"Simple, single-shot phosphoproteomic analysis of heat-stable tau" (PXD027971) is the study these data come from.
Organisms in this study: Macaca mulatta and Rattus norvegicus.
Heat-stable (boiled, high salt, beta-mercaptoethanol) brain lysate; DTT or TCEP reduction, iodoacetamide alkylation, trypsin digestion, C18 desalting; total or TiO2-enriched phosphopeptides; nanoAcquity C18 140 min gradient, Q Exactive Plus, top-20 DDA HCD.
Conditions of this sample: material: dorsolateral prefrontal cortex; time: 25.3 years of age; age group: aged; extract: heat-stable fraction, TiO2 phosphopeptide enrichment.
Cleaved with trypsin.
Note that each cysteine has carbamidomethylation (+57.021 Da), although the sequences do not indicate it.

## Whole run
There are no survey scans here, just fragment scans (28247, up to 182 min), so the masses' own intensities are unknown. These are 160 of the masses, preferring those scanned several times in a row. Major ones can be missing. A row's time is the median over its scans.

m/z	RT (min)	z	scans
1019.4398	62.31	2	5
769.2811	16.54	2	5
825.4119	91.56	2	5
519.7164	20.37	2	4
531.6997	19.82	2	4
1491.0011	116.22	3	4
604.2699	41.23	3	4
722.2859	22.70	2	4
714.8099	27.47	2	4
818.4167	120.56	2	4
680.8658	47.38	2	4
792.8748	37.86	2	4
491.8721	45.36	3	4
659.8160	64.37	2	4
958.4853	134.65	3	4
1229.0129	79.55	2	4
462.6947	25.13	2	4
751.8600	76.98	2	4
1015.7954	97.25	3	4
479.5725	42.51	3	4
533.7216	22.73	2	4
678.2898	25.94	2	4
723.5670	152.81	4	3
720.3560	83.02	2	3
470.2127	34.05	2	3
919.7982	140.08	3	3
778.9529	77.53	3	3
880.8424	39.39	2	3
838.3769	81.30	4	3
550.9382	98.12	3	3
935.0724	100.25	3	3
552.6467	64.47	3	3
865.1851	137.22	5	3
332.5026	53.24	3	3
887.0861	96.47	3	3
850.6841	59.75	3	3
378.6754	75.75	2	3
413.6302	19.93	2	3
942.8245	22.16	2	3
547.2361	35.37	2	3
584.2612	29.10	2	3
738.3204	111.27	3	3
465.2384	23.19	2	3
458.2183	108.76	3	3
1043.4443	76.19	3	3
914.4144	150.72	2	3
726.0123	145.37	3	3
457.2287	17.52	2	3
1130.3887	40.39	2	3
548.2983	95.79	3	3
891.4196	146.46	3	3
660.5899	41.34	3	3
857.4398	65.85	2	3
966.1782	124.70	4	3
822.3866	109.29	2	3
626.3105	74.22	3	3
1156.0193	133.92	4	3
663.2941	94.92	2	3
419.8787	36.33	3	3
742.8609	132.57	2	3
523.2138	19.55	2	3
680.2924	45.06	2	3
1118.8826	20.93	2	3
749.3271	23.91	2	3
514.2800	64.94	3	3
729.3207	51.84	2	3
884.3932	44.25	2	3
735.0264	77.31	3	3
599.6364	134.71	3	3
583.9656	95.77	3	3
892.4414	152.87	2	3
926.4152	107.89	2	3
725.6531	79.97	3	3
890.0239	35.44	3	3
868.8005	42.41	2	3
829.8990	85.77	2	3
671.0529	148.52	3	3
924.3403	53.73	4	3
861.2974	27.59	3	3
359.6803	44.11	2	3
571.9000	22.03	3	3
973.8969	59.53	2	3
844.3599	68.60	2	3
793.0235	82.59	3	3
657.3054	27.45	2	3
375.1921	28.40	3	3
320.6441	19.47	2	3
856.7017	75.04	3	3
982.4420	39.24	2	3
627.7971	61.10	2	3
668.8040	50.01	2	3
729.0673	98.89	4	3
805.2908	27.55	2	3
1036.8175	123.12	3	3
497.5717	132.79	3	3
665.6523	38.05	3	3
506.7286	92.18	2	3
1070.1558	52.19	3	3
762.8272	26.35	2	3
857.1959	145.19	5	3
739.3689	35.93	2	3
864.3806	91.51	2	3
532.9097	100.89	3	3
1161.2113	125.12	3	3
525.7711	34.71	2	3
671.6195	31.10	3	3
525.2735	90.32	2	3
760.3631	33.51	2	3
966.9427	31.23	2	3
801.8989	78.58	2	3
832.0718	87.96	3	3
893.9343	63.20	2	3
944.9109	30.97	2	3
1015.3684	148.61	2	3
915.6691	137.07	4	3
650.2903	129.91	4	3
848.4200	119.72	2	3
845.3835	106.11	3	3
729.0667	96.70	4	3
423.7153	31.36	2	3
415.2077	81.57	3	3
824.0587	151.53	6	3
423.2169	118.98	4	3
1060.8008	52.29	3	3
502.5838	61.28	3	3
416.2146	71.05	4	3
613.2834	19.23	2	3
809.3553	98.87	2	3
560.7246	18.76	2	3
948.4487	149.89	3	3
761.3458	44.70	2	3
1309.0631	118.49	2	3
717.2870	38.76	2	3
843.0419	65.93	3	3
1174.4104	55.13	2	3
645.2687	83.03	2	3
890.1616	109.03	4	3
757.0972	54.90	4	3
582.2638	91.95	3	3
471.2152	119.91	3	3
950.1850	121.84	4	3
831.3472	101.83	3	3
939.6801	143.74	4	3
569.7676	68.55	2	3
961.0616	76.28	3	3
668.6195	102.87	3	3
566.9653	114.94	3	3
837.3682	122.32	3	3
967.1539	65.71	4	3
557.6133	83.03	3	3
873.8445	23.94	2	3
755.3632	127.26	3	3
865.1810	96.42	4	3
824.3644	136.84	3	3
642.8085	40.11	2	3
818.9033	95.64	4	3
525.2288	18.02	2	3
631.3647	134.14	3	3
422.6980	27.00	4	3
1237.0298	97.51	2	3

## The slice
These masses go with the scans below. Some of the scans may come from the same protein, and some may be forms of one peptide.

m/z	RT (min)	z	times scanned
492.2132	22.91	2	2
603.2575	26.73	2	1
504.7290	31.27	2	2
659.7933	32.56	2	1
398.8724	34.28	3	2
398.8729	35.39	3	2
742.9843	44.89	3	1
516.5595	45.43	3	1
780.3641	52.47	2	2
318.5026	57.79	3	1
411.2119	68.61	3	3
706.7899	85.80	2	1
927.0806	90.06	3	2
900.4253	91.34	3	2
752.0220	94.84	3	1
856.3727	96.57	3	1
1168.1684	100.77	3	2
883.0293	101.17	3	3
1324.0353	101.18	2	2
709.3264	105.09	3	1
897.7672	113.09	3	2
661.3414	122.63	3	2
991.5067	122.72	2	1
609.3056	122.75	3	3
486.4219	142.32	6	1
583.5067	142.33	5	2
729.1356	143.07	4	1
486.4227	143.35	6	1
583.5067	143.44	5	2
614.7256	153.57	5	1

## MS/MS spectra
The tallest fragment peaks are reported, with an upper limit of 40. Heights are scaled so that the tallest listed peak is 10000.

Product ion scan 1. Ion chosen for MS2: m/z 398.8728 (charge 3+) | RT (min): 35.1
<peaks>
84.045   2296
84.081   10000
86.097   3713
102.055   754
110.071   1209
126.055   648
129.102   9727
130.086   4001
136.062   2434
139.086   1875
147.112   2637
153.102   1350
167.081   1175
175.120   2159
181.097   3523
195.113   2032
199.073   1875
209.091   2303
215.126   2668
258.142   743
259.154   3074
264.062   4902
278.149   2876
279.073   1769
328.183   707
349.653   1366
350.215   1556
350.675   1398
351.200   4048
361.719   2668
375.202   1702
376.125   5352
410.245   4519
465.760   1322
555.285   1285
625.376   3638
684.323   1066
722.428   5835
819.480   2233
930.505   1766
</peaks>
Peptide: PPT(ph)PPPRPQK - confident, 99%
Protein: RALBP1 associated Eps domain containing 2 (REPS2, F7CLI2)
Interpreted peaks: 147.11 [y1] | 625.38 [y5] | 722.43 [y6] | 361.72 [y6^2] | 819.48 [y7] | 410.25 [y7^2] | 195.11 [b2] | 376.13 [b3] | 129.10 [y1-H2O] | 130.09 [y1-NH3] | 258.14 [y2-NH3] | 278.15 [b3-H3PO4] | 375.20 [b4-H3PO4] | 84.05 [immonium Q-NH3] | 84.08 [immonium K-NH3]

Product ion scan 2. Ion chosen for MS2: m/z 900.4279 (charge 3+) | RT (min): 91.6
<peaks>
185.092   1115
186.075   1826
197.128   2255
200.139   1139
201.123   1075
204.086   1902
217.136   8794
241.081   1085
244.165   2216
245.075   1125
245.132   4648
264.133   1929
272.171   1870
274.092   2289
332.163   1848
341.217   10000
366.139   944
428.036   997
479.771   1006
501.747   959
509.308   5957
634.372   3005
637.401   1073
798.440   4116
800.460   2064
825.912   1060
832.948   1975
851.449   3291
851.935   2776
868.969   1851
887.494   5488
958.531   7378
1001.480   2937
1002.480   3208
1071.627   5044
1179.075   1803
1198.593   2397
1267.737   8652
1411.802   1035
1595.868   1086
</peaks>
Peptide: LMSSSGTSDAS(ph)PSGSPVLASYKPAPPK - probable, 90%
Protein: Coiled-coil domain containing 92 (CCDC92, A0A5F7ZQS1)
Interpreted peaks: 244.17 [y2] | 341.22 [y3] | 509.31 [y5] | 637.40 [y6] | 800.46 [y7] | 887.49 [y8] | 958.53 [y9] | 479.77 [y9^2] | 1071.63 [y10] | 1267.74 [y12] | 634.37 [y12^2] | 1411.80 [y14] | 1595.87 [y16] | 798.44 [y16^2] | 245.13 [b2] | 332.16 [b3] | 832.95 [y17-H3PO4^2] | 1179.08 [y25-H3PO4^2] | 217.14 [a2] | 185.09 [internal-PS] | 197.13 [internal-PV]

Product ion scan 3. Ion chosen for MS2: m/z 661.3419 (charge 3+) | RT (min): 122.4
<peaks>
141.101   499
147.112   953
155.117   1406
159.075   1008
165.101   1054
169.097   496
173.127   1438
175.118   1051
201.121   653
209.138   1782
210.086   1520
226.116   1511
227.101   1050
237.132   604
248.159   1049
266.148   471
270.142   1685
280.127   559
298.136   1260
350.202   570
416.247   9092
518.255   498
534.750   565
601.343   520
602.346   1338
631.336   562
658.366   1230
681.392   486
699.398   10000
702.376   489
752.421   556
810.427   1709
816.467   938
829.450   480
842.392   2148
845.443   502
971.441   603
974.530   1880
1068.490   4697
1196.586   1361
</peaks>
Peptide: ASS(ph)LDLNKVFQPSVPATK - probable, 85%; else AS(ph)SLDLNKVFQPSVPATK - unlikely, 5%
The doubt is over which residue is modified.
Protein: RALBP1 associated Eps domain containing 2 (REPS2, F7CLI2)
Interpreted peaks under the best match: 147.11 [y1] | 248.16 [y2] | 416.25 [y4] | 602.35 [y6] | 699.40 [y7] | 350.20 [y7^2] | 974.53 [y9] | 601.34 [y11^2] | 658.37 [y12^2] | 159.08 [b2] | 681.39 [y7-H2O] | 810.43 [y8-NH3] | 141.10 [internal-PA-CO] | 169.10 [internal-PA] | 226.12 [internal-QP] | 270.14 [internal-PAT]

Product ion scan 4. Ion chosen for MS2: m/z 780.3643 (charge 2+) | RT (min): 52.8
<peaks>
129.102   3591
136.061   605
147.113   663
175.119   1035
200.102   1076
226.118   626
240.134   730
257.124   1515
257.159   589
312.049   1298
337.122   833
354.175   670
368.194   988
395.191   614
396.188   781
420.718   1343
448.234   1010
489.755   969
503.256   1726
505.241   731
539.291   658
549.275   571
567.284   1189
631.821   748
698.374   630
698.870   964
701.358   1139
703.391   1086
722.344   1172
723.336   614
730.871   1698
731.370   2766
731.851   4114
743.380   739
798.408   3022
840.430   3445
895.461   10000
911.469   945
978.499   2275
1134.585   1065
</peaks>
Peptide: AQGAGVT(ph)PPPTPSGSR - confident, 99%
Protein: Pyridoxal-dependent decarboxylase domain-containing protein 1 (PDXDC1, A0A1D5R7U8)
Interpreted peaks: 175.12 [y1] | 503.26 [y5] | 701.36 [y7] | 798.41 [y8] | 895.46 [y9] | 448.23 [y9^2] | 200.10 [b2] | 257.12 [b3] | 978.50 [y10-H3PO4] | 489.76 [y10-H3PO4^2] | 539.29 [y11-H3PO4^2] | 1134.59 [y12-H3PO4] | 631.82 [y14-H3PO4^2] | 567.28 [b7-H3PO4] | 731.37 [p-H3PO4^2]

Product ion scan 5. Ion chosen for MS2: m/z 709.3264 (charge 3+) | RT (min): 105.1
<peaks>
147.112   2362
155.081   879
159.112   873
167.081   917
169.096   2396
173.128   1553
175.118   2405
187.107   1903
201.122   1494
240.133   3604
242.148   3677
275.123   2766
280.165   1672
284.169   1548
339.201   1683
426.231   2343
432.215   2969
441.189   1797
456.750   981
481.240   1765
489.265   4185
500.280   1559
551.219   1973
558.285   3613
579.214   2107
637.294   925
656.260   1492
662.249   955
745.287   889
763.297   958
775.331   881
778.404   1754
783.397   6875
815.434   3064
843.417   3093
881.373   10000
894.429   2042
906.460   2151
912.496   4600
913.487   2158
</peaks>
Peptide: S(ph)NSPLPSIQLQPQS(ph)PSASK - possible, 50%; else SNS(ph)PLPSIQLQPQS(ph)PSASK - unlikely, 35%
The doubt is over which residue is modified.
Protein: Cadherin domain-containing protein (EGK_16962, G7MVC1)
Interpreted peaks under the best match: 147.11 [y1] | 489.27 [y5] | 656.26 [y6] | 881.37 [y8] | 441.19 [y8^2] | 579.21 [b5] | 763.30 [b7] | 558.29 [y6-H3PO4] | 783.40 [y8-H3PO4] | 481.24 [b5-H3PO4] | 745.29 [b7-H2O] | 778.40 [b8-H3PO4] | 906.46 [b9-H3PO4] | 551.22 [a5] | 173.13 [internal-SI-CO] | 201.12 [internal-SI] | 242.15 [internal-IQ] | 339.20 [internal-LQP] | 426.23 [internal-PSIQ]

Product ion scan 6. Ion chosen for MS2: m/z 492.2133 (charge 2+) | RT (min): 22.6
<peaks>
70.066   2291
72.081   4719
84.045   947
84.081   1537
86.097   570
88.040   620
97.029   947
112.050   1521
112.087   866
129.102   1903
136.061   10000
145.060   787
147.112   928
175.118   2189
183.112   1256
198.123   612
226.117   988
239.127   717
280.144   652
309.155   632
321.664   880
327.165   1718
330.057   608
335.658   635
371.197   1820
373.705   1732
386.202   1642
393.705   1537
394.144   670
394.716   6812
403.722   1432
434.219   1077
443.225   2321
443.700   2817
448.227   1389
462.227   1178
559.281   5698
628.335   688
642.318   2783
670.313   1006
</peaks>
Peptide: not identified

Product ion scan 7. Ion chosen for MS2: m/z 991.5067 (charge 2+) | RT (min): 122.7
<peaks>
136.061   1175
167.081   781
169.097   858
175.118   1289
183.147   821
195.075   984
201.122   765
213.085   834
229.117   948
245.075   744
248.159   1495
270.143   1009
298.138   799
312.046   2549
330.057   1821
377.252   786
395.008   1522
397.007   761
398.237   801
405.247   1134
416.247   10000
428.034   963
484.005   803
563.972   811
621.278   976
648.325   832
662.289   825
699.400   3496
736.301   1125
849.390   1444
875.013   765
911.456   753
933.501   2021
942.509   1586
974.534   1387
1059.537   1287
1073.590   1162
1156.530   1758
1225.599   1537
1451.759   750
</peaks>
Peptide: ASS(ph)LDLNKVFQPSVPATK - possible, 45%; else AS(ph)SLDLNKVFQPSVPATK - possible, 45%
The doubt is over which residue is modified.
Protein: RALBP1 associated Eps domain containing 2 (REPS2, F7CLI2)
Interpreted peaks under the best match: 248.16 [y2] | 416.25 [y4] | 699.40 [y7] | 974.53 [y9] | 1073.59 [y10] | 398.24 [y4-H2O] | 942.51 [p-H3PO4^2] | 270.14 [internal-PAT]

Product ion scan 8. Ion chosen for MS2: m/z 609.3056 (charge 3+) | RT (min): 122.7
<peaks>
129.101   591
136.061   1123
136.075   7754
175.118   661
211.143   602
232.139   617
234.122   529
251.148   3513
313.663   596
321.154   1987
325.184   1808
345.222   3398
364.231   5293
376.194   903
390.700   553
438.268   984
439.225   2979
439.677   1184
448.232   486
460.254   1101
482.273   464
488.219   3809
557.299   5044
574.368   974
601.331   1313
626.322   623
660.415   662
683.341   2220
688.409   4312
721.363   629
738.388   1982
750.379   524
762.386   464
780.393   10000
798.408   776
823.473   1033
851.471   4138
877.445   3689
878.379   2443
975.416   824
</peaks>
Peptide: IHLPLNYPPGS(ph)PDLGR - confident, 99%
Protein: Cadherin domain-containing protein (EGK_16962, G7MVC1)
Interpreted peaks: 175.12 [y1] | 232.14 [y2] | 345.22 [y3] | 460.25 [y4] | 557.30 [y5] | 878.38 [y8] | 975.42 [y9] | 488.22 [y9^2] | 251.15 [b2] | 364.23 [b3] | 574.37 [b5] | 688.41 [b6] | 851.47 [b7] | 626.32 [y6-H3PO4] | 313.66 [y6-H3PO4^2] | 683.34 [y7-H3PO4] | 780.39 [y8-H3PO4] | 390.70 [y8-H3PO4^2] | 877.45 [y9-H3PO4] | 439.23 [y9-H3PO4^2] | 660.42 [a6] | 823.47 [a7] | 211.14 [internal-LP] | 325.18 [internal-PLN] | 438.27 [internal-LPLN] | 136.08 [immonium Y]

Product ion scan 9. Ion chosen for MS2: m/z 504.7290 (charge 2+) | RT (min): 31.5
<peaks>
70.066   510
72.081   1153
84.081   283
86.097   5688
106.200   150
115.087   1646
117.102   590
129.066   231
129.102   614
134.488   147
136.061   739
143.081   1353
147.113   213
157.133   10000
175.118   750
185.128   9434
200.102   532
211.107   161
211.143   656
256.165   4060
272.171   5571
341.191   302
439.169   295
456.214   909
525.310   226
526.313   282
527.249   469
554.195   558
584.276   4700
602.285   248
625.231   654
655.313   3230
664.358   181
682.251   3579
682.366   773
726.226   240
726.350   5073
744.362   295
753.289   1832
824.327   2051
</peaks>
Peptide: ALAAGADS(ph)PR - confident, 99%
Protein: Septin-1 (TBC1D10B, F6SZC3)
Interpreted peaks: 175.12 [y1] | 272.17 [y2] | 439.17 [y3] | 554.20 [y4] | 625.23 [y5] | 682.25 [y6] | 753.29 [y7] | 824.33 [y8] | 185.13 [b2] | 256.17 [b3] | 341.19 [y3-H3PO4] | 456.21 [y4-H3PO4] | 584.28 [y6-H3PO4] | 655.31 [y7-H3PO4] | 726.35 [y8-H3PO4] | 157.13 [a2] | 115.09 [internal-AA-CO] | 129.07 [internal-AG] | 143.08 [internal-AA] | 200.10 [internal-AAG] | 70.07 [immonium P] | 86.10 [immonium L/I]

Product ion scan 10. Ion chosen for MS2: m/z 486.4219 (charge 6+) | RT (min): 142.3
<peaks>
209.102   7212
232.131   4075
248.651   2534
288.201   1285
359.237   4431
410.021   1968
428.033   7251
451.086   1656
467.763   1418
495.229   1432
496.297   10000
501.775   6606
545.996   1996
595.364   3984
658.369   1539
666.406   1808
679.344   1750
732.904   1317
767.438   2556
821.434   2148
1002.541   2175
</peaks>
Peptide: AHSAQIAKPIRPGHYPASS(ph)PTAVHAIR - possible, 50%; else AHSAQIAKPIRPGHYPAS(ph)SPTAVHAIR - unlikely, 25%; else AHSAQIAKPIRPGHY(ph)PASSPTAVHAIR - unlikely, 10%
The doubt is over which residue is modified.
Protein: Kinesin motor domain-containing protein (EGK_04412, G7N819)
Interpreted peaks under the best match: 288.20 [y2] | 359.24 [y3] | 496.30 [y4] | 248.65 [y4^2] | 595.36 [y5] | 666.41 [y6] | 767.44 [y7] | 209.10 [b2] | 495.23 [b5] | 679.34 [b7] | 732.90 [b14^2] | 658.37 [internal-PIRPGH]

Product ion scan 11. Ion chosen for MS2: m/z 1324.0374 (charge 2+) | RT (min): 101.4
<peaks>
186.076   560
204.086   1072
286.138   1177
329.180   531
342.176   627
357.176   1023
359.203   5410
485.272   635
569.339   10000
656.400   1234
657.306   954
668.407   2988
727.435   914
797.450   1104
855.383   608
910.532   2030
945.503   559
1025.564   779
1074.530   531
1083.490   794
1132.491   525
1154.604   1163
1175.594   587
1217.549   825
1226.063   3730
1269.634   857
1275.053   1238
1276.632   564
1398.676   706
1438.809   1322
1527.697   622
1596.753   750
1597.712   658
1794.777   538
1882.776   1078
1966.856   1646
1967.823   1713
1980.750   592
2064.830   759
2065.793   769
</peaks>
Peptide: VADAKGDS(ph)ES(ph)EEDEDLEVPIPSR - confident, 99%
Protein: cAMP-dependent protein kinase type II-alpha regulatory subunit (PRKAR2A, F7HAK5)
Interpreted peaks: 359.20 [y3] | 569.34 [y5] | 668.41 [y6] | 797.45 [y7] | 910.53 [y8] | 1025.56 [y9] | 1154.60 [y10] | 1269.63 [y11] | 1398.68 [y12] | 286.14 [b3] | 357.18 [b4] | 485.27 [b5] | 342.18 [y3-NH3] | 2064.83 [y18-H3PO4] | 1132.49 [y20-H3PO4^2] | 855.38 [b9-H3PO4] | 1980.75 [b18-H3PO4] | 329.18 [a4] | 1275.05 [p-H3PO4^2]

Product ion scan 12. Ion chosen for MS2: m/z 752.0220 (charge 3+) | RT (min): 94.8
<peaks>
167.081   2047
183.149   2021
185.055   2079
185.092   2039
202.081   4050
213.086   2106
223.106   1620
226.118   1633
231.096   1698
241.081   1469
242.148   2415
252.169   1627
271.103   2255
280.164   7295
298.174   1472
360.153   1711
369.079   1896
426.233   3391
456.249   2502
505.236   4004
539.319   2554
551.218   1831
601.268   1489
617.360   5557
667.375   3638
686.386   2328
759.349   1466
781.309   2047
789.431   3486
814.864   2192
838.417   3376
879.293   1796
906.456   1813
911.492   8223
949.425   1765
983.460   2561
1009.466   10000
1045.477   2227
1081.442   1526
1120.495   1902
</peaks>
Peptide: SNS(ph)PLPSIQLQPQS(ph)PSASKK - probable, 90%
Protein: Cadherin domain-containing protein (EGK_16962, G7MVC1)
Interpreted peaks: 617.36 [y6] | 1009.47 [y9] | 505.24 [y9^2] | 838.42 [y15^2] | 202.08 [b2] | 369.08 [b3] | 686.39 [y7-H3PO4] | 911.49 [y9-H3PO4] | 456.25 [y9-H3PO4^2] | 1120.50 [y10-NH3] | 789.43 [y15-H3PO4^2] | 185.06 [b2-NH3] | 271.10 [b3-H3PO4] | 906.46 [b9-H3PO4] | 167.08 [internal-PS-H2O] | 185.09 [internal-PS] | 226.12 [internal-QP] | 242.15 [internal-IQ] | 280.16 [internal-LPS-H2O] | 298.17 [internal-LPS] | 426.23 [internal-PSIQ] | 539.32 [internal-PSIQL] | 667.38 [internal-PSIQLQ]

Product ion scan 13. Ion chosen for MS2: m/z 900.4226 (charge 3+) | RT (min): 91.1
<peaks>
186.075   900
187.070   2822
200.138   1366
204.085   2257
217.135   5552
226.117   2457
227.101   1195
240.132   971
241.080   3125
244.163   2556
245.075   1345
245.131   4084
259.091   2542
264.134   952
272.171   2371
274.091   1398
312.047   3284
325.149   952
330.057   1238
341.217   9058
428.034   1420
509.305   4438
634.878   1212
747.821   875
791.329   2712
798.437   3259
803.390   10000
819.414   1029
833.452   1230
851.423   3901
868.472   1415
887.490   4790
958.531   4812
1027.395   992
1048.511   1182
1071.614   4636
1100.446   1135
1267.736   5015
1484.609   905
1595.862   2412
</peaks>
The same precursor as scan 2. Recurring here: that scan's y3, y5, y8, y9, y10, y12, y16 and y16^2.
Peptide: LMSSSGTSDAS(ph)PSGSPVLASYKPAPPK - likely, 75%
Protein: Coiled-coil domain containing 92 (CCDC92, A0A5F7ZQS1), if the peptide is right
Interpreted peaks: 244.16 [y2] | 341.22 [y3] | 509.31 [y5] | 887.49 [y8] | 958.53 [y9] | 1071.61 [y10] | 1267.74 [y12] | 1595.86 [y16] | 798.44 [y16^2] | 245.13 [b2] | 868.47 [y18-H3PO4^2] | 217.14 [a2] | 187.07 [internal-DA]

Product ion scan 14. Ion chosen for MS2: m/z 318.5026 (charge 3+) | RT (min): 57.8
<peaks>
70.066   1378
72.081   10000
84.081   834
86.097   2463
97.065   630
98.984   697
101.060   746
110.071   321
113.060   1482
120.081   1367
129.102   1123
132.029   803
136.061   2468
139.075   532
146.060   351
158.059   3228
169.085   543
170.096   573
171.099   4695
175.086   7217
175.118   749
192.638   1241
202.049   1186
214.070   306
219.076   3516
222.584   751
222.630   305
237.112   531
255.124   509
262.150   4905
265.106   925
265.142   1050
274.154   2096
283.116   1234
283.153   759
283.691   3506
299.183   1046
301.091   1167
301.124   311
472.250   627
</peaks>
Peptide: no peptide assigned

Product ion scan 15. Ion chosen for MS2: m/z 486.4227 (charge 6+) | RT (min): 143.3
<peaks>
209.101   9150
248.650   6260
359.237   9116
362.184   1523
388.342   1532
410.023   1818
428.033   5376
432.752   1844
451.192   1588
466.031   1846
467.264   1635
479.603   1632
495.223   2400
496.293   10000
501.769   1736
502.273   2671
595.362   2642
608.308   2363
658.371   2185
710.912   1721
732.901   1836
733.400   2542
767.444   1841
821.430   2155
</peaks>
Peptide: AHSAQIAKPIRPGHYPASS(ph)PTAVHAIR - likely, 75%; else AHSAQIAKPIRPGHYPAS(ph)SPTAVHAIR - unlikely, 10%; else AHSAQIAKPIRPGHY(ph)PASSPTAVHAIR - unlikely, 5%
The doubt is over which residue is modified.
Protein: Kinesin motor domain-containing protein (EGK_04412, G7N819)
Interpreted peaks under the best match: 359.24 [y3] | 496.29 [y4] | 248.65 [y4^2] | 595.36 [y5] | 767.44 [y7] | 432.75 [y8^2] | 209.10 [b2] | 495.22 [b5] | 608.31 [b6] | 732.90 [b14^2] | 467.26 [y9-H3PO4^2] | 658.37 [internal-PIRPGH] | 733.40 [b14^2 isotope]

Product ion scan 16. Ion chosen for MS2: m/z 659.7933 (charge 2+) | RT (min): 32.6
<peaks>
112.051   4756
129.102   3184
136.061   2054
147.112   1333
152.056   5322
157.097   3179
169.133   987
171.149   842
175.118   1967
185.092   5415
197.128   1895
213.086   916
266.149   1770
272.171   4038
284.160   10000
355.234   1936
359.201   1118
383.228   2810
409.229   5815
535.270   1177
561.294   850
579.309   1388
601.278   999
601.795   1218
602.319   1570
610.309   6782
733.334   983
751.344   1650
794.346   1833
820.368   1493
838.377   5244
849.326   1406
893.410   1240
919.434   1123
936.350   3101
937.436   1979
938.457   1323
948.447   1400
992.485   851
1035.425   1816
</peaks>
Peptide: SPVVCVDHT(ph)PK - probable, 90%
Protein: Otoconin-90 (OC90, F7E4C1)
Interpreted peaks: 147.11 [y1] | 1035.43 [y8] | 185.09 [b2] | 284.16 [b3] | 383.23 [b4] | 129.10 [y1-H2O] | 266.15 [b3-H2O] | 157.10 [a2] | 355.23 [a4]

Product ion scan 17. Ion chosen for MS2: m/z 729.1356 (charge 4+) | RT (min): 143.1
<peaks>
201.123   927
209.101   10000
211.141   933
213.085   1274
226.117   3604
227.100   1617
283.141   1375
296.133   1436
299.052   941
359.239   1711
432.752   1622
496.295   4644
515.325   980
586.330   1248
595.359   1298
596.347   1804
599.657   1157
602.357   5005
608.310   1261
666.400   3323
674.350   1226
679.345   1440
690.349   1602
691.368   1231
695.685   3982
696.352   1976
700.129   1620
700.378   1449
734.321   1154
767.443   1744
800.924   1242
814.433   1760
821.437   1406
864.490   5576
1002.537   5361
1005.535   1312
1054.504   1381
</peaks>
Peptide: AHSAQIAKPIRPGHYPASS(ph)PTAVHAIR - likely, 75%; else AHSAQIAKPIRPGHYPAS(ph)SPTAVHAIR - unlikely, 10%
The doubt is over which residue is modified.
Protein: Kinesin motor domain-containing protein (EGK_04412, G7N819)
Interpreted peaks under the best match: 359.24 [y3] | 496.30 [y4] | 595.36 [y5] | 666.40 [y6] | 767.44 [y7] | 864.49 [y8] | 432.75 [y8^2] | 209.10 [b2] | 296.13 [b3] | 608.31 [b6] | 679.35 [b7] | 814.43 [b15^2] | 211.14 [internal-PI]

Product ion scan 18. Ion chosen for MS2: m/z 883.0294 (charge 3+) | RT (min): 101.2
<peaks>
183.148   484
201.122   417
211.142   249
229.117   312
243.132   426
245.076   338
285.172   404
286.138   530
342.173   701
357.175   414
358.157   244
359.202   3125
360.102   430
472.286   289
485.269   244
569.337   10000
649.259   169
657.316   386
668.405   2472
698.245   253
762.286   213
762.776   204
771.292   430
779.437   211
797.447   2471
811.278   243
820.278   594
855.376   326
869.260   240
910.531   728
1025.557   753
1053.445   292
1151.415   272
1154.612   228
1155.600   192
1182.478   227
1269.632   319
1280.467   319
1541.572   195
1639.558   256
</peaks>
The same neutral mass as scan 11, at another charge and at about the same time. Shared peaks include scan 11's b5, y3, y5, y6, y7, y8, y9 and y11.
Peptide: VADAKGDS(ph)ES(ph)EEDEDLEVPIPSR - confident, 99%
Protein: cAMP-dependent protein kinase type II-alpha regulatory subunit (PRKAR2A, F7HAK5)
Interpreted peaks: 359.20 [y3] | 472.29 [y4] | 569.34 [y5] | 285.17 [y5^2] | 668.41 [y6] | 797.45 [y7] | 910.53 [y8] | 1025.56 [y9] | 1269.63 [y11] | 286.14 [b3] | 357.18 [b4] | 485.27 [b5] | 657.32 [b7] | 342.17 [y3-NH3] | 779.44 [y7-H2O] | 855.38 [b9-H3PO4] | 1151.42 [b11-H3PO4] | 1280.47 [b12-H3PO4] | 698.25 [b13-H3PO4^2] | 1639.56 [b15-H3PO4] | 820.28 [b15-H3PO4^2] | 183.15 [internal-PI-CO] | 201.12 [internal-DL-CO] | 211.14 [internal-PI] | 229.12 [internal-DL] | 243.13 [internal-LE] | 245.08 [internal-ED] | 358.16 [internal-EDL] | 360.10 [internal-DED]

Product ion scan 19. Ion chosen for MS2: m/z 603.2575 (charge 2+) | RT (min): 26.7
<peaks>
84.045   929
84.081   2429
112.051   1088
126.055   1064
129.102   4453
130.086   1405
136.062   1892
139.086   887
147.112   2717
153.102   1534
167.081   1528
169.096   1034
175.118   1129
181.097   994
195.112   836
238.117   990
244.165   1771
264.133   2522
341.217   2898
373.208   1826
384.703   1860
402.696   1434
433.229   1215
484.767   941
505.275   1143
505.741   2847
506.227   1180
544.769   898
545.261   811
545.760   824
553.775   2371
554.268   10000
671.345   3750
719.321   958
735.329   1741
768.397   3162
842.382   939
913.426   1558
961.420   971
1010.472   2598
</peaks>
Peptide: EPAEPAAS(ph)EPK - possible, 60%; else PNVS(ph)EPEEPK - unlikely, 10%
Different peptides fit this precursor.
Protein: PDZ and LIM domain protein 4 (Pdlim4, P36202, Rattus norvegicus), if the peptide is right
Interpreted peaks under the best match: 147.11 [y1] | 244.17 [y2] | 373.21 [y3] | 129.10 [y1-H2O] | 130.09 [y1-NH3] | 506.23 [b5-H2O] | 735.33 [b8-H3PO4] | 961.42 [b10-H3PO4] | 554.27 [p-H3PO4^2] | 84.05 [immonium E-H2O] | 84.08 [immonium K-NH3]

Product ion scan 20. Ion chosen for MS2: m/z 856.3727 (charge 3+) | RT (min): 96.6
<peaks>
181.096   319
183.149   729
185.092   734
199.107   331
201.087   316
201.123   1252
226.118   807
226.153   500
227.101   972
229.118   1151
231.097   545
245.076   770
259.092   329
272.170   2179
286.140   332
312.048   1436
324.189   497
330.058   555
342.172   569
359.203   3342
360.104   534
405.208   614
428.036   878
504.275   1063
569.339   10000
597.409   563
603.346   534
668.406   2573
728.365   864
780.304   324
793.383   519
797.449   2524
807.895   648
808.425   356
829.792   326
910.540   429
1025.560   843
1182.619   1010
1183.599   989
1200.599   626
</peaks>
Peptide: VADAKGDSES(ph)EEDEDLEVPIPSR - possible, 45%; else VADAKGDS(ph)ESEEDEDLEVPIPSR - possible, 40%
The doubt is over which residue is modified.
Protein: cAMP-dependent protein kinase type II-alpha regulatory subunit (PRKAR2A, F7HAK5)
Interpreted peaks under the best match: 359.20 [y3] | 569.34 [y5] | 668.41 [y6] | 797.45 [y7] | 910.54 [y8] | 1025.56 [y9] | 286.14 [b3] | 342.17 [y3-NH3] | 504.28 [y9-H2O^2] | 780.30 [b15-H3PO4^2] | 185.09 [internal-PS] | 201.12 [internal-DL-CO] | 229.12 [internal-DL] | 231.10 [internal-EE-CO] | 245.08 [internal-ED] | 259.09 [internal-EE] | 360.10 [internal-DED]

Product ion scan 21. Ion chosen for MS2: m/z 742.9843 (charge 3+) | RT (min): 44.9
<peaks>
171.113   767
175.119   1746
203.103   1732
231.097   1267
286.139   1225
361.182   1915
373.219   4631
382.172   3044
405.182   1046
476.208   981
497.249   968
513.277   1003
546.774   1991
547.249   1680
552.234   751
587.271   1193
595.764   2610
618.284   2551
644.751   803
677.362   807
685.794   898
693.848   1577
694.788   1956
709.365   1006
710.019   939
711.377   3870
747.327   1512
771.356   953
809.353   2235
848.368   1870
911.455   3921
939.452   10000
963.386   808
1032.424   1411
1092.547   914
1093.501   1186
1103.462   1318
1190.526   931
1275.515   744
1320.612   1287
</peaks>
Peptide: TEEARPSPAPGS(ph)GTPTGT(ph)PTR - possible, 60%; else TEEARPSPAPGSGT(ph)PTGT(ph)PTR - unlikely, 25%
The doubt is over which residue is modified.
Protein: Septin-1 (TBC1D10B, F6SZC3)
Interpreted peaks under the best match: 175.12 [y1] | 373.22 [y3] | 809.35 [y7] | 405.18 [y7^2] | 644.75 [y12^2] | 231.10 [b2] | 771.36 [b7] | 939.45 [b9] | 513.28 [y5-H3PO4] | 711.38 [y7-H3PO4] | 1190.53 [y12-H3PO4] | 595.76 [y12-H3PO4^2] | 1320.61 [b14-H3PO4] | 203.10 [a2] | 911.46 [a9]

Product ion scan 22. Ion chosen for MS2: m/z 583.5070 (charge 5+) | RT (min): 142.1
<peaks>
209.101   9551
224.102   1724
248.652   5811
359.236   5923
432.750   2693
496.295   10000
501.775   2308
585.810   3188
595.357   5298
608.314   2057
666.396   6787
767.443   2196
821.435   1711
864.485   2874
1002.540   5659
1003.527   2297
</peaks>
Peptide: AHSAQIAKPIRPGHYPASS(ph)PTAVHAIR - possible, 55%; else AHSAQIAKPIRPGHYPAS(ph)SPTAVHAIR - unlikely, 15%; else AHSAQIAKPIRPGHY(ph)PASSPTAVHAIR - unlikely, 10%; else AHS(ph)AQIAKPIRPGHYPASSPTAVHAIR - unlikely, 5%
The doubt is over which residue is modified.
Protein: Kinesin motor domain-containing protein (EGK_04412, G7N819)
Interpreted peaks under the best match: 359.24 [y3] | 496.30 [y4] | 248.65 [y4^2] | 595.36 [y5] | 666.40 [y6] | 767.44 [y7] | 864.49 [y8] | 432.75 [y8^2] | 209.10 [b2] | 608.31 [b6]

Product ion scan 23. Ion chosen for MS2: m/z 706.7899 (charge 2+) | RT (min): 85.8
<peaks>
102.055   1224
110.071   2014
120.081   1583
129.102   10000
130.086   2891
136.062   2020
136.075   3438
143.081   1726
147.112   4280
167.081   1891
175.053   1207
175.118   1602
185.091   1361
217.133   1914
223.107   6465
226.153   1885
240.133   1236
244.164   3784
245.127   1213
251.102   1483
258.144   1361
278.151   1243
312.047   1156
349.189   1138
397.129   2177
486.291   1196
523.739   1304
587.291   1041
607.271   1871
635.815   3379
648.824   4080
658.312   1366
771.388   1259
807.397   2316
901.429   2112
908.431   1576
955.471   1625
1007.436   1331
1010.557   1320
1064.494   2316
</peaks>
Peptide: SYS(ph)STSIEEAMK - possible, 55%; else SYSS(ph)TSIEEAMK - possible, 40%
The doubt is over which residue is modified.
Protein: RALBP1 associated Eps domain containing 2 (REPS2, F7CLI2)
Interpreted peaks under the best match: 147.11 [y1] | 278.15 [y2] | 349.19 [y3] | 607.27 [y5] | 807.40 [y7] | 908.43 [y8] | 251.10 [b2] | 129.10 [y1-H2O] | 130.09 [y1-NH3] | 1064.49 [y10-H3PO4] | 223.11 [a2] | 102.06 [immonium E] | 136.08 [immonium Y]

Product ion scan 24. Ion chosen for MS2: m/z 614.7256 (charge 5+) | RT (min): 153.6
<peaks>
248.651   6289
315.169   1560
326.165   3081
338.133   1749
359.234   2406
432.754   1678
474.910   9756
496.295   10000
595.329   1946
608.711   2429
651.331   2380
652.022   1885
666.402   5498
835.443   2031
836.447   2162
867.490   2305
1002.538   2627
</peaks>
Peptide: RAHSAQIAKPIRPGHYPASS(ph)PTAVHAIR - possible, 55%; else RAHSAQIAKPIRPGHY(ph)PASSPTAVHAIR - unlikely, 20%; else RAHSAQIAKPIRPGHYPAS(ph)SPTAVHAIR - unlikely, 10%
The doubt is over which residue is modified.
Protein: Kinesin motor domain-containing protein (EGK_04412, G7N819)
Interpreted peaks under the best match: 359.23 [y3] | 496.30 [y4] | 248.65 [y4^2] | 666.40 [y6] | 432.75 [y8^2] | 651.33 [b6] | 326.17 [b6^2] | 835.44 [b8] | 595.33 [b16^3] | 836.45 [b8 isotope]

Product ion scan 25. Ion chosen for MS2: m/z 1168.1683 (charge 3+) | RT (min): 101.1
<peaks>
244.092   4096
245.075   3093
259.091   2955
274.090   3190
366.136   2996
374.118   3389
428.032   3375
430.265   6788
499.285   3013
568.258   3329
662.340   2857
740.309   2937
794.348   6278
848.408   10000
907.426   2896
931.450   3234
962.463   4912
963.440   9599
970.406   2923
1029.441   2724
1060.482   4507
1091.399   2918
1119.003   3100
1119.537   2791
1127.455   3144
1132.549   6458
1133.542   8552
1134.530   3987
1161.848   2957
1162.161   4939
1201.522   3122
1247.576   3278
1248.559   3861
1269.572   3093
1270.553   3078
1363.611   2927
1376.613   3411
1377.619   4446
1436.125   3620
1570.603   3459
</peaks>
Peptide: no confident match

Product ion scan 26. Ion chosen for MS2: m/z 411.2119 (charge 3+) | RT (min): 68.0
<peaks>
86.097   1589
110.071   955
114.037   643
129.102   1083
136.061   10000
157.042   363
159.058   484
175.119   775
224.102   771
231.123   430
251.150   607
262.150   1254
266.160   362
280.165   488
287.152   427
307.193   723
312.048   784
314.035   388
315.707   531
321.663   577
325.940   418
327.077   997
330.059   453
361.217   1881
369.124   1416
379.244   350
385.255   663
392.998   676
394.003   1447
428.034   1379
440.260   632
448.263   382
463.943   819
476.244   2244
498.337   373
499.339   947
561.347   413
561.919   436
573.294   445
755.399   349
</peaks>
Peptide: KHLLS(ph)PDVSR - confident, 99%
Protein: Voltage-dependent R-type calcium channel subunit alpha-1E (Cacna1e, Q07652, Rattus norvegicus)
Interpreted peaks: 175.12 [y1] | 262.15 [y2] | 361.22 [y3] | 476.24 [y4] | 573.29 [y5] | 287.15 [y5^2] | 266.16 [b2] | 379.24 [b3] | 321.66 [y6-H3PO4^2] | 755.40 [y7-H3PO4] | 561.35 [b5-H3PO4] | 86.10 [immonium L/I] | 110.07 [immonium H]

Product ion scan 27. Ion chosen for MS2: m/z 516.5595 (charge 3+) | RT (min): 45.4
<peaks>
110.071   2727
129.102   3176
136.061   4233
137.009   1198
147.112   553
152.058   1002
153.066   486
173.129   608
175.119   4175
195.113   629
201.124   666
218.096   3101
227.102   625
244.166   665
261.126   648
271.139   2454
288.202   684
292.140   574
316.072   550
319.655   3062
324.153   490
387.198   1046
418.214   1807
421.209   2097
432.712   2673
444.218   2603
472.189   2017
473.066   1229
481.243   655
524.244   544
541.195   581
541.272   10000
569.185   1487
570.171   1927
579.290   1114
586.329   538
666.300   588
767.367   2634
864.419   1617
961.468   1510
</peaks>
Peptide: QS(ph)PGHPPPEPGPDR - confident, 99%
Protein: cAMP-dependent protein kinase type II-alpha regulatory subunit (PRKAR2A, F7HAK5)
Interpreted peaks: 175.12 [y1] | 387.20 [y3] | 444.22 [y4] | 541.27 [y5] | 271.14 [y5^2] | 767.37 [y7] | 864.42 [y8] | 432.71 [y8^2] | 961.47 [y9] | 481.24 [y9^2] | 524.24 [y5-NH3] | 569.19 [b5-H2O] | 570.17 [b5-NH3] | 195.11 [internal-PP] | 227.10 [internal-PE] | 292.14 [internal-PGH] | 324.15 [internal-PPE] | 421.21 [internal-PPPE] | 110.07 [immonium H]

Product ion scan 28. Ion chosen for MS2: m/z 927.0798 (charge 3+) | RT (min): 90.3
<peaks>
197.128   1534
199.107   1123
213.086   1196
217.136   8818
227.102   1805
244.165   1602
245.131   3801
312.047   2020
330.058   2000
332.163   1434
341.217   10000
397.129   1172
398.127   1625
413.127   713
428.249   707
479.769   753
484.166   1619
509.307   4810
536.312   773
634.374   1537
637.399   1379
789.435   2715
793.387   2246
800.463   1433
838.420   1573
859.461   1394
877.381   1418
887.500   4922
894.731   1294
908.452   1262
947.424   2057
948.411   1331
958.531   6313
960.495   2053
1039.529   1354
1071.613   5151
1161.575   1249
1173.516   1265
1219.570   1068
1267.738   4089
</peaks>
Against scan 2, the neutral mass is about 79.96 Da heavier. Recurring here: that scan's y6, y7, y8, y9, y9^2, y10, y12 and y12^2. Shifted by that mass, divided by the ion's charge: scan 2's y16^2 to 838.42.
Peptide: LMSSSGTSDAS(ph)PSGS(ph)PVLASYKPAPPK - likely, 65%; else LMSSSGTSDAS(ph)PS(ph)GSPVLASYKPAPPK - unlikely, 25%
The doubt is over which residue is modified.
Protein: Coiled-coil domain containing 92 (CCDC92, A0A5F7ZQS1)
Interpreted peaks under the best match: 244.17 [y2] | 341.22 [y3] | 509.31 [y5] | 637.40 [y6] | 800.46 [y7] | 887.50 [y8] | 958.53 [y9] | 479.77 [y9^2] | 1071.61 [y10] | 536.31 [y10^2] | 1267.74 [y12] | 634.37 [y12^2] | 838.42 [y16^2] | 245.13 [b2] | 332.16 [b3] | 789.44 [y16-H3PO4^2] | 908.45 [y18-H3PO4^2] | 217.14 [a2] | 197.13 [internal-PV]

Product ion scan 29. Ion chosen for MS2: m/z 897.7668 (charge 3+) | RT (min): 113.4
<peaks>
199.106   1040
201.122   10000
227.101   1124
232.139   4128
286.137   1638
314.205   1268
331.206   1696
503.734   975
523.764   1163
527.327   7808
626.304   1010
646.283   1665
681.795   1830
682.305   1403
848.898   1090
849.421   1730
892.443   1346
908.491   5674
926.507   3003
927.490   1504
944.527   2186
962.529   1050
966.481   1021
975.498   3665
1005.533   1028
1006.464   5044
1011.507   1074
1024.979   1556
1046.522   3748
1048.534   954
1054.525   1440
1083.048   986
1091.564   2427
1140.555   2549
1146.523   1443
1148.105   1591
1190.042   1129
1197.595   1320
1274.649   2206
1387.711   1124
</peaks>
Peptide: SLLGDSAPTLHLNKGT(ph)PSQS(ph)PVVGR - likely, 75%; else SLLGDSAPTLHLNKGT(ph)PS(ph)QSPVVGR - unlikely, 10%
The doubt is over which residue is modified.
Protein: ArfGAP with FG repeats 1 (EGK_04862, G7N932)
Interpreted peaks under the best match: 232.14 [y2] | 331.21 [y3] | 527.33 [y5] | 1006.46 [y9] | 503.73 [y9^2] | 201.12 [b2] | 314.21 [b3] | 908.49 [y9-H3PO4] | 1146.52 [y11-H3PO4] | 975.50 [y18-H3PO4^2] | 1054.53 [y20-H3PO4^2] | 1140.56 [y22-H3PO4^2] | 626.30 [b7-H2O] | 199.11 [internal-PT] | 286.14 [internal-LGD]

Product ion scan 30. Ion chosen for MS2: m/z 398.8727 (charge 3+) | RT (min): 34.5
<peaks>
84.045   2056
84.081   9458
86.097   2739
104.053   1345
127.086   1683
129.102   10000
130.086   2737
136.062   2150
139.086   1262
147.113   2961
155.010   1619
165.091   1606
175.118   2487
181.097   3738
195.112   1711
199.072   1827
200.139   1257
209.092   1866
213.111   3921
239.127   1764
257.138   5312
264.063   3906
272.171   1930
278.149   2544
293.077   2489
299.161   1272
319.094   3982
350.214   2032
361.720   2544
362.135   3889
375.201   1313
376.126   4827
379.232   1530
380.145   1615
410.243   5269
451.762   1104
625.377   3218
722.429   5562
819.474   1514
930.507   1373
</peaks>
Same precursor as scan 1. Shared peaks include scan 1's b2, b3, y1, y5, y6, y6^2, y7 and y7^2.
Peptide: PPT(ph)PPPRPQK - confident, 99%
Protein: RALBP1 associated Eps domain containing 2 (REPS2, F7CLI2)
Interpreted peaks: 147.11 [y1] | 625.38 [y5] | 722.43 [y6] | 361.72 [y6^2] | 819.47 [y7] | 410.24 [y7^2] | 195.11 [b2] | 376.13 [b3] | 129.10 [y1-H2O] | 130.09 [y1-NH3] | 451.76 [y8-H3PO4^2] | 278.15 [b3-H3PO4] | 375.20 [b4-H3PO4] | 84.05 [immonium Q-NH3] | 84.08 [immonium K-NH3]

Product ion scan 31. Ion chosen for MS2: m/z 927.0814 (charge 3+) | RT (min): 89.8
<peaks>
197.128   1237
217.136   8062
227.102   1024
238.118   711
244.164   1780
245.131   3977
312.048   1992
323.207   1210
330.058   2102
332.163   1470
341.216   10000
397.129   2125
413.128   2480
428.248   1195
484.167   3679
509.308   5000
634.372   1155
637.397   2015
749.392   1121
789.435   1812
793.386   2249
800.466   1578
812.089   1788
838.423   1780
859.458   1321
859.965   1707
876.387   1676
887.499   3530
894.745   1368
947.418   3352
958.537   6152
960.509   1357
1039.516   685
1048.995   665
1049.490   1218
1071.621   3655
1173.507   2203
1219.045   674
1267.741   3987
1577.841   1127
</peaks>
Peptide: LMSSSGTSDAS(ph)PSGS(ph)PVLASYKPAPPK - unlikely, 35%; else LMSSSGTSDAS(ph)PS(ph)GSPVLASYKPAPPK - unlikely, 10%; else LMSSSGTS(ph)DASPSGS(ph)PVLASYKPAPPK - unlikely, 10%; else LMSSS(ph)GTSDASPSGS(ph)PVLASYKPAPPK - unlikely, 10%
The doubt is over which residue is modified.
Protein: Coiled-coil domain containing 92 (CCDC92, A0A5F7ZQS1), if the peptide is right
Interpreted peaks under the best match: 244.16 [y2] | 341.22 [y3] | 509.31 [y5] | 637.40 [y6] | 800.47 [y7] | 887.50 [y8] | 958.54 [y9] | 1071.62 [y10] | 1267.74 [y12] | 634.37 [y12^2] | 838.42 [y16^2] | 245.13 [b2] | 332.16 [b3] | 323.21 [y3-H2O] | 789.44 [y16-H3PO4^2] | 217.14 [a2] | 197.13 [internal-PV]

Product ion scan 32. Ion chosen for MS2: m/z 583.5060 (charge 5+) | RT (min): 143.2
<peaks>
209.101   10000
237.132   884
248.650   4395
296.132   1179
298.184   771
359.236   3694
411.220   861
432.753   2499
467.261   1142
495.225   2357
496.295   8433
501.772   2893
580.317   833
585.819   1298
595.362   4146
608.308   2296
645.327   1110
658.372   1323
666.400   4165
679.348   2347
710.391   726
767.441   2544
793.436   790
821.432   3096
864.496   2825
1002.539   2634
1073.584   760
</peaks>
Peptide: AHSAQIAKPIRPGHYPASS(ph)PTAVHAIR - probable, 85%; else AHSAQIAKPIRPGHYPAS(ph)SPTAVHAIR - unlikely, 5%
The doubt is over which residue is modified.
Protein: Kinesin motor domain-containing protein (EGK_04412, G7N819)
Interpreted peaks under the best match: 359.24 [y3] | 496.30 [y4] | 248.65 [y4^2] | 595.36 [y5] | 298.18 [y5^2] | 666.40 [y6] | 767.44 [y7] | 864.50 [y8] | 432.75 [y8^2] | 209.10 [b2] | 296.13 [b3] | 495.23 [b5] | 608.31 [b6] | 679.35 [b7] | 467.26 [y9-H3PO4^2] | 580.32 [a6] | 237.13 [internal-VH] | 658.37 [internal-PIRPGH]

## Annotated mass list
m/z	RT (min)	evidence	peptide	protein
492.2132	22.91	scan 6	unassigned	-
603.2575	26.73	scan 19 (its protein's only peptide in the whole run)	EPAEPAAS(ph)EPK (uncertain)	Pdlim4, if the peptide is right (rests on one peptide)
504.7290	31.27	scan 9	ALAAGADS(ph)PR	TBC1D10B
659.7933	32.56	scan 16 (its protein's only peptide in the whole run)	SPVVCVDHT(ph)PK	OC90 (rests on one peptide)
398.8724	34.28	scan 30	PPT(ph)PPPRPQK	REPS2
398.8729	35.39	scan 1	PPT(ph)PPPRPQK	REPS2
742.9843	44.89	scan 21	TEEARPSPAPGS(ph)GTPTGT(ph)PTR (site uncertain)	TBC1D10B
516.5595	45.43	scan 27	QS(ph)PGHPPPEPGPDR	PRKAR2A
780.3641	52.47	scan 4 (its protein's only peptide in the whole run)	AQGAGVT(ph)PPPTPSGSR	PDXDC1 (rests on one peptide)
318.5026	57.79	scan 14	unassigned	-
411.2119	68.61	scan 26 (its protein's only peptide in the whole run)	KHLLS(ph)PDVSR	Cacna1e (rests on one peptide)
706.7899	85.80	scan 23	SYS(ph)STSIEEAMK (site uncertain)	REPS2
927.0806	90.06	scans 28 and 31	LMSSSGTSDAS(ph)PSGS(ph)PVLASYKPAPPK (site uncertain)	CCDC92
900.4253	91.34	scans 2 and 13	LMSSSGTSDAS(ph)PSGSPVLASYKPAPPK	CCDC92
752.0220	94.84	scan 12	SNS(ph)PLPSIQLQPQS(ph)PSASKK	Cadherin domain-containing protein (G7MVC1)
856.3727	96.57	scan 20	VADAKGDSES(ph)EEDEDLEVPIPSR (site uncertain)	PRKAR2A
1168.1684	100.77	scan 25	unassigned	-
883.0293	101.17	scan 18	VADAKGDS(ph)ES(ph)EEDEDLEVPIPSR	PRKAR2A
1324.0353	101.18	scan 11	VADAKGDS(ph)ES(ph)EEDEDLEVPIPSR	PRKAR2A
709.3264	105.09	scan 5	S(ph)NSPLPSIQLQPQS(ph)PSASK (site uncertain)	Cadherin domain-containing protein (G7MVC1)
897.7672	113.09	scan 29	SLLGDSAPTLHLNKGT(ph)PSQS(ph)PVVGR (site uncertain)	ArfGAP with FG repeats 1 (G7N932)
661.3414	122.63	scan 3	ASS(ph)LDLNKVFQPSVPATK (site uncertain)	REPS2
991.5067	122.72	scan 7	ASS(ph)LDLNKVFQPSVPATK (site uncertain)	REPS2
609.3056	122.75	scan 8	IHLPLNYPPGS(ph)PDLGR	Cadherin domain-containing protein (G7MVC1)
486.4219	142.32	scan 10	AHSAQIAKPIRPGHYPASS(ph)PTAVHAIR (site uncertain)	Kinesin motor domain-containing protein (G7N819)
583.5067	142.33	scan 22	AHSAQIAKPIRPGHYPASS(ph)PTAVHAIR (site uncertain)	Kinesin motor domain-containing protein (G7N819)
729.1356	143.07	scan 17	AHSAQIAKPIRPGHYPASS(ph)PTAVHAIR (site uncertain)	Kinesin motor domain-containing protein (G7N819)
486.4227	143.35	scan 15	AHSAQIAKPIRPGHYPASS(ph)PTAVHAIR (site uncertain)	Kinesin motor domain-containing protein (G7N819)
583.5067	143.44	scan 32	AHSAQIAKPIRPGHYPASS(ph)PTAVHAIR (site uncertain)	Kinesin motor domain-containing protein (G7N819)
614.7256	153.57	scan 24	RAHSAQIAKPIRPGHYPASS(ph)PTAVHAIR (site uncertain)	Kinesin motor domain-containing protein (G7N819)

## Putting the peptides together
- Scans 1, 3, 7, 23 and 30: 3 peptides of RALBP1 associated Eps domain containing 2 (REPS2, F7CLI2). These scans cover residues 454-465, 470-479 and 484-501 of its 653 residues.
- Scans 5, 8 and 12: 3 peptides of Cadherin domain-containing protein (EGK_16962, G7MVC1). These scans cover residues 942-957 and 989-1008 of its 1255 residues.
- Scans 9 and 21: 2 peptides of Septin-1 (TBC1D10B, F6SZC3). These scans cover residues 622-652 of its 1321 residues.
- Scans 10, 15, 17, 22, 24 and 32: 2 peptides of Kinesin motor domain-containing protein (EGK_04412, G7N819). These scans cover residues 923-950 of its 964 residues.
- Scans 11, 18, 20 and 27: 2 peptides of cAMP-dependent protein kinase type II-alpha regulatory subunit (PRKAR2A, F7HAK5). These scans cover residues 57-93 of its 404 residues.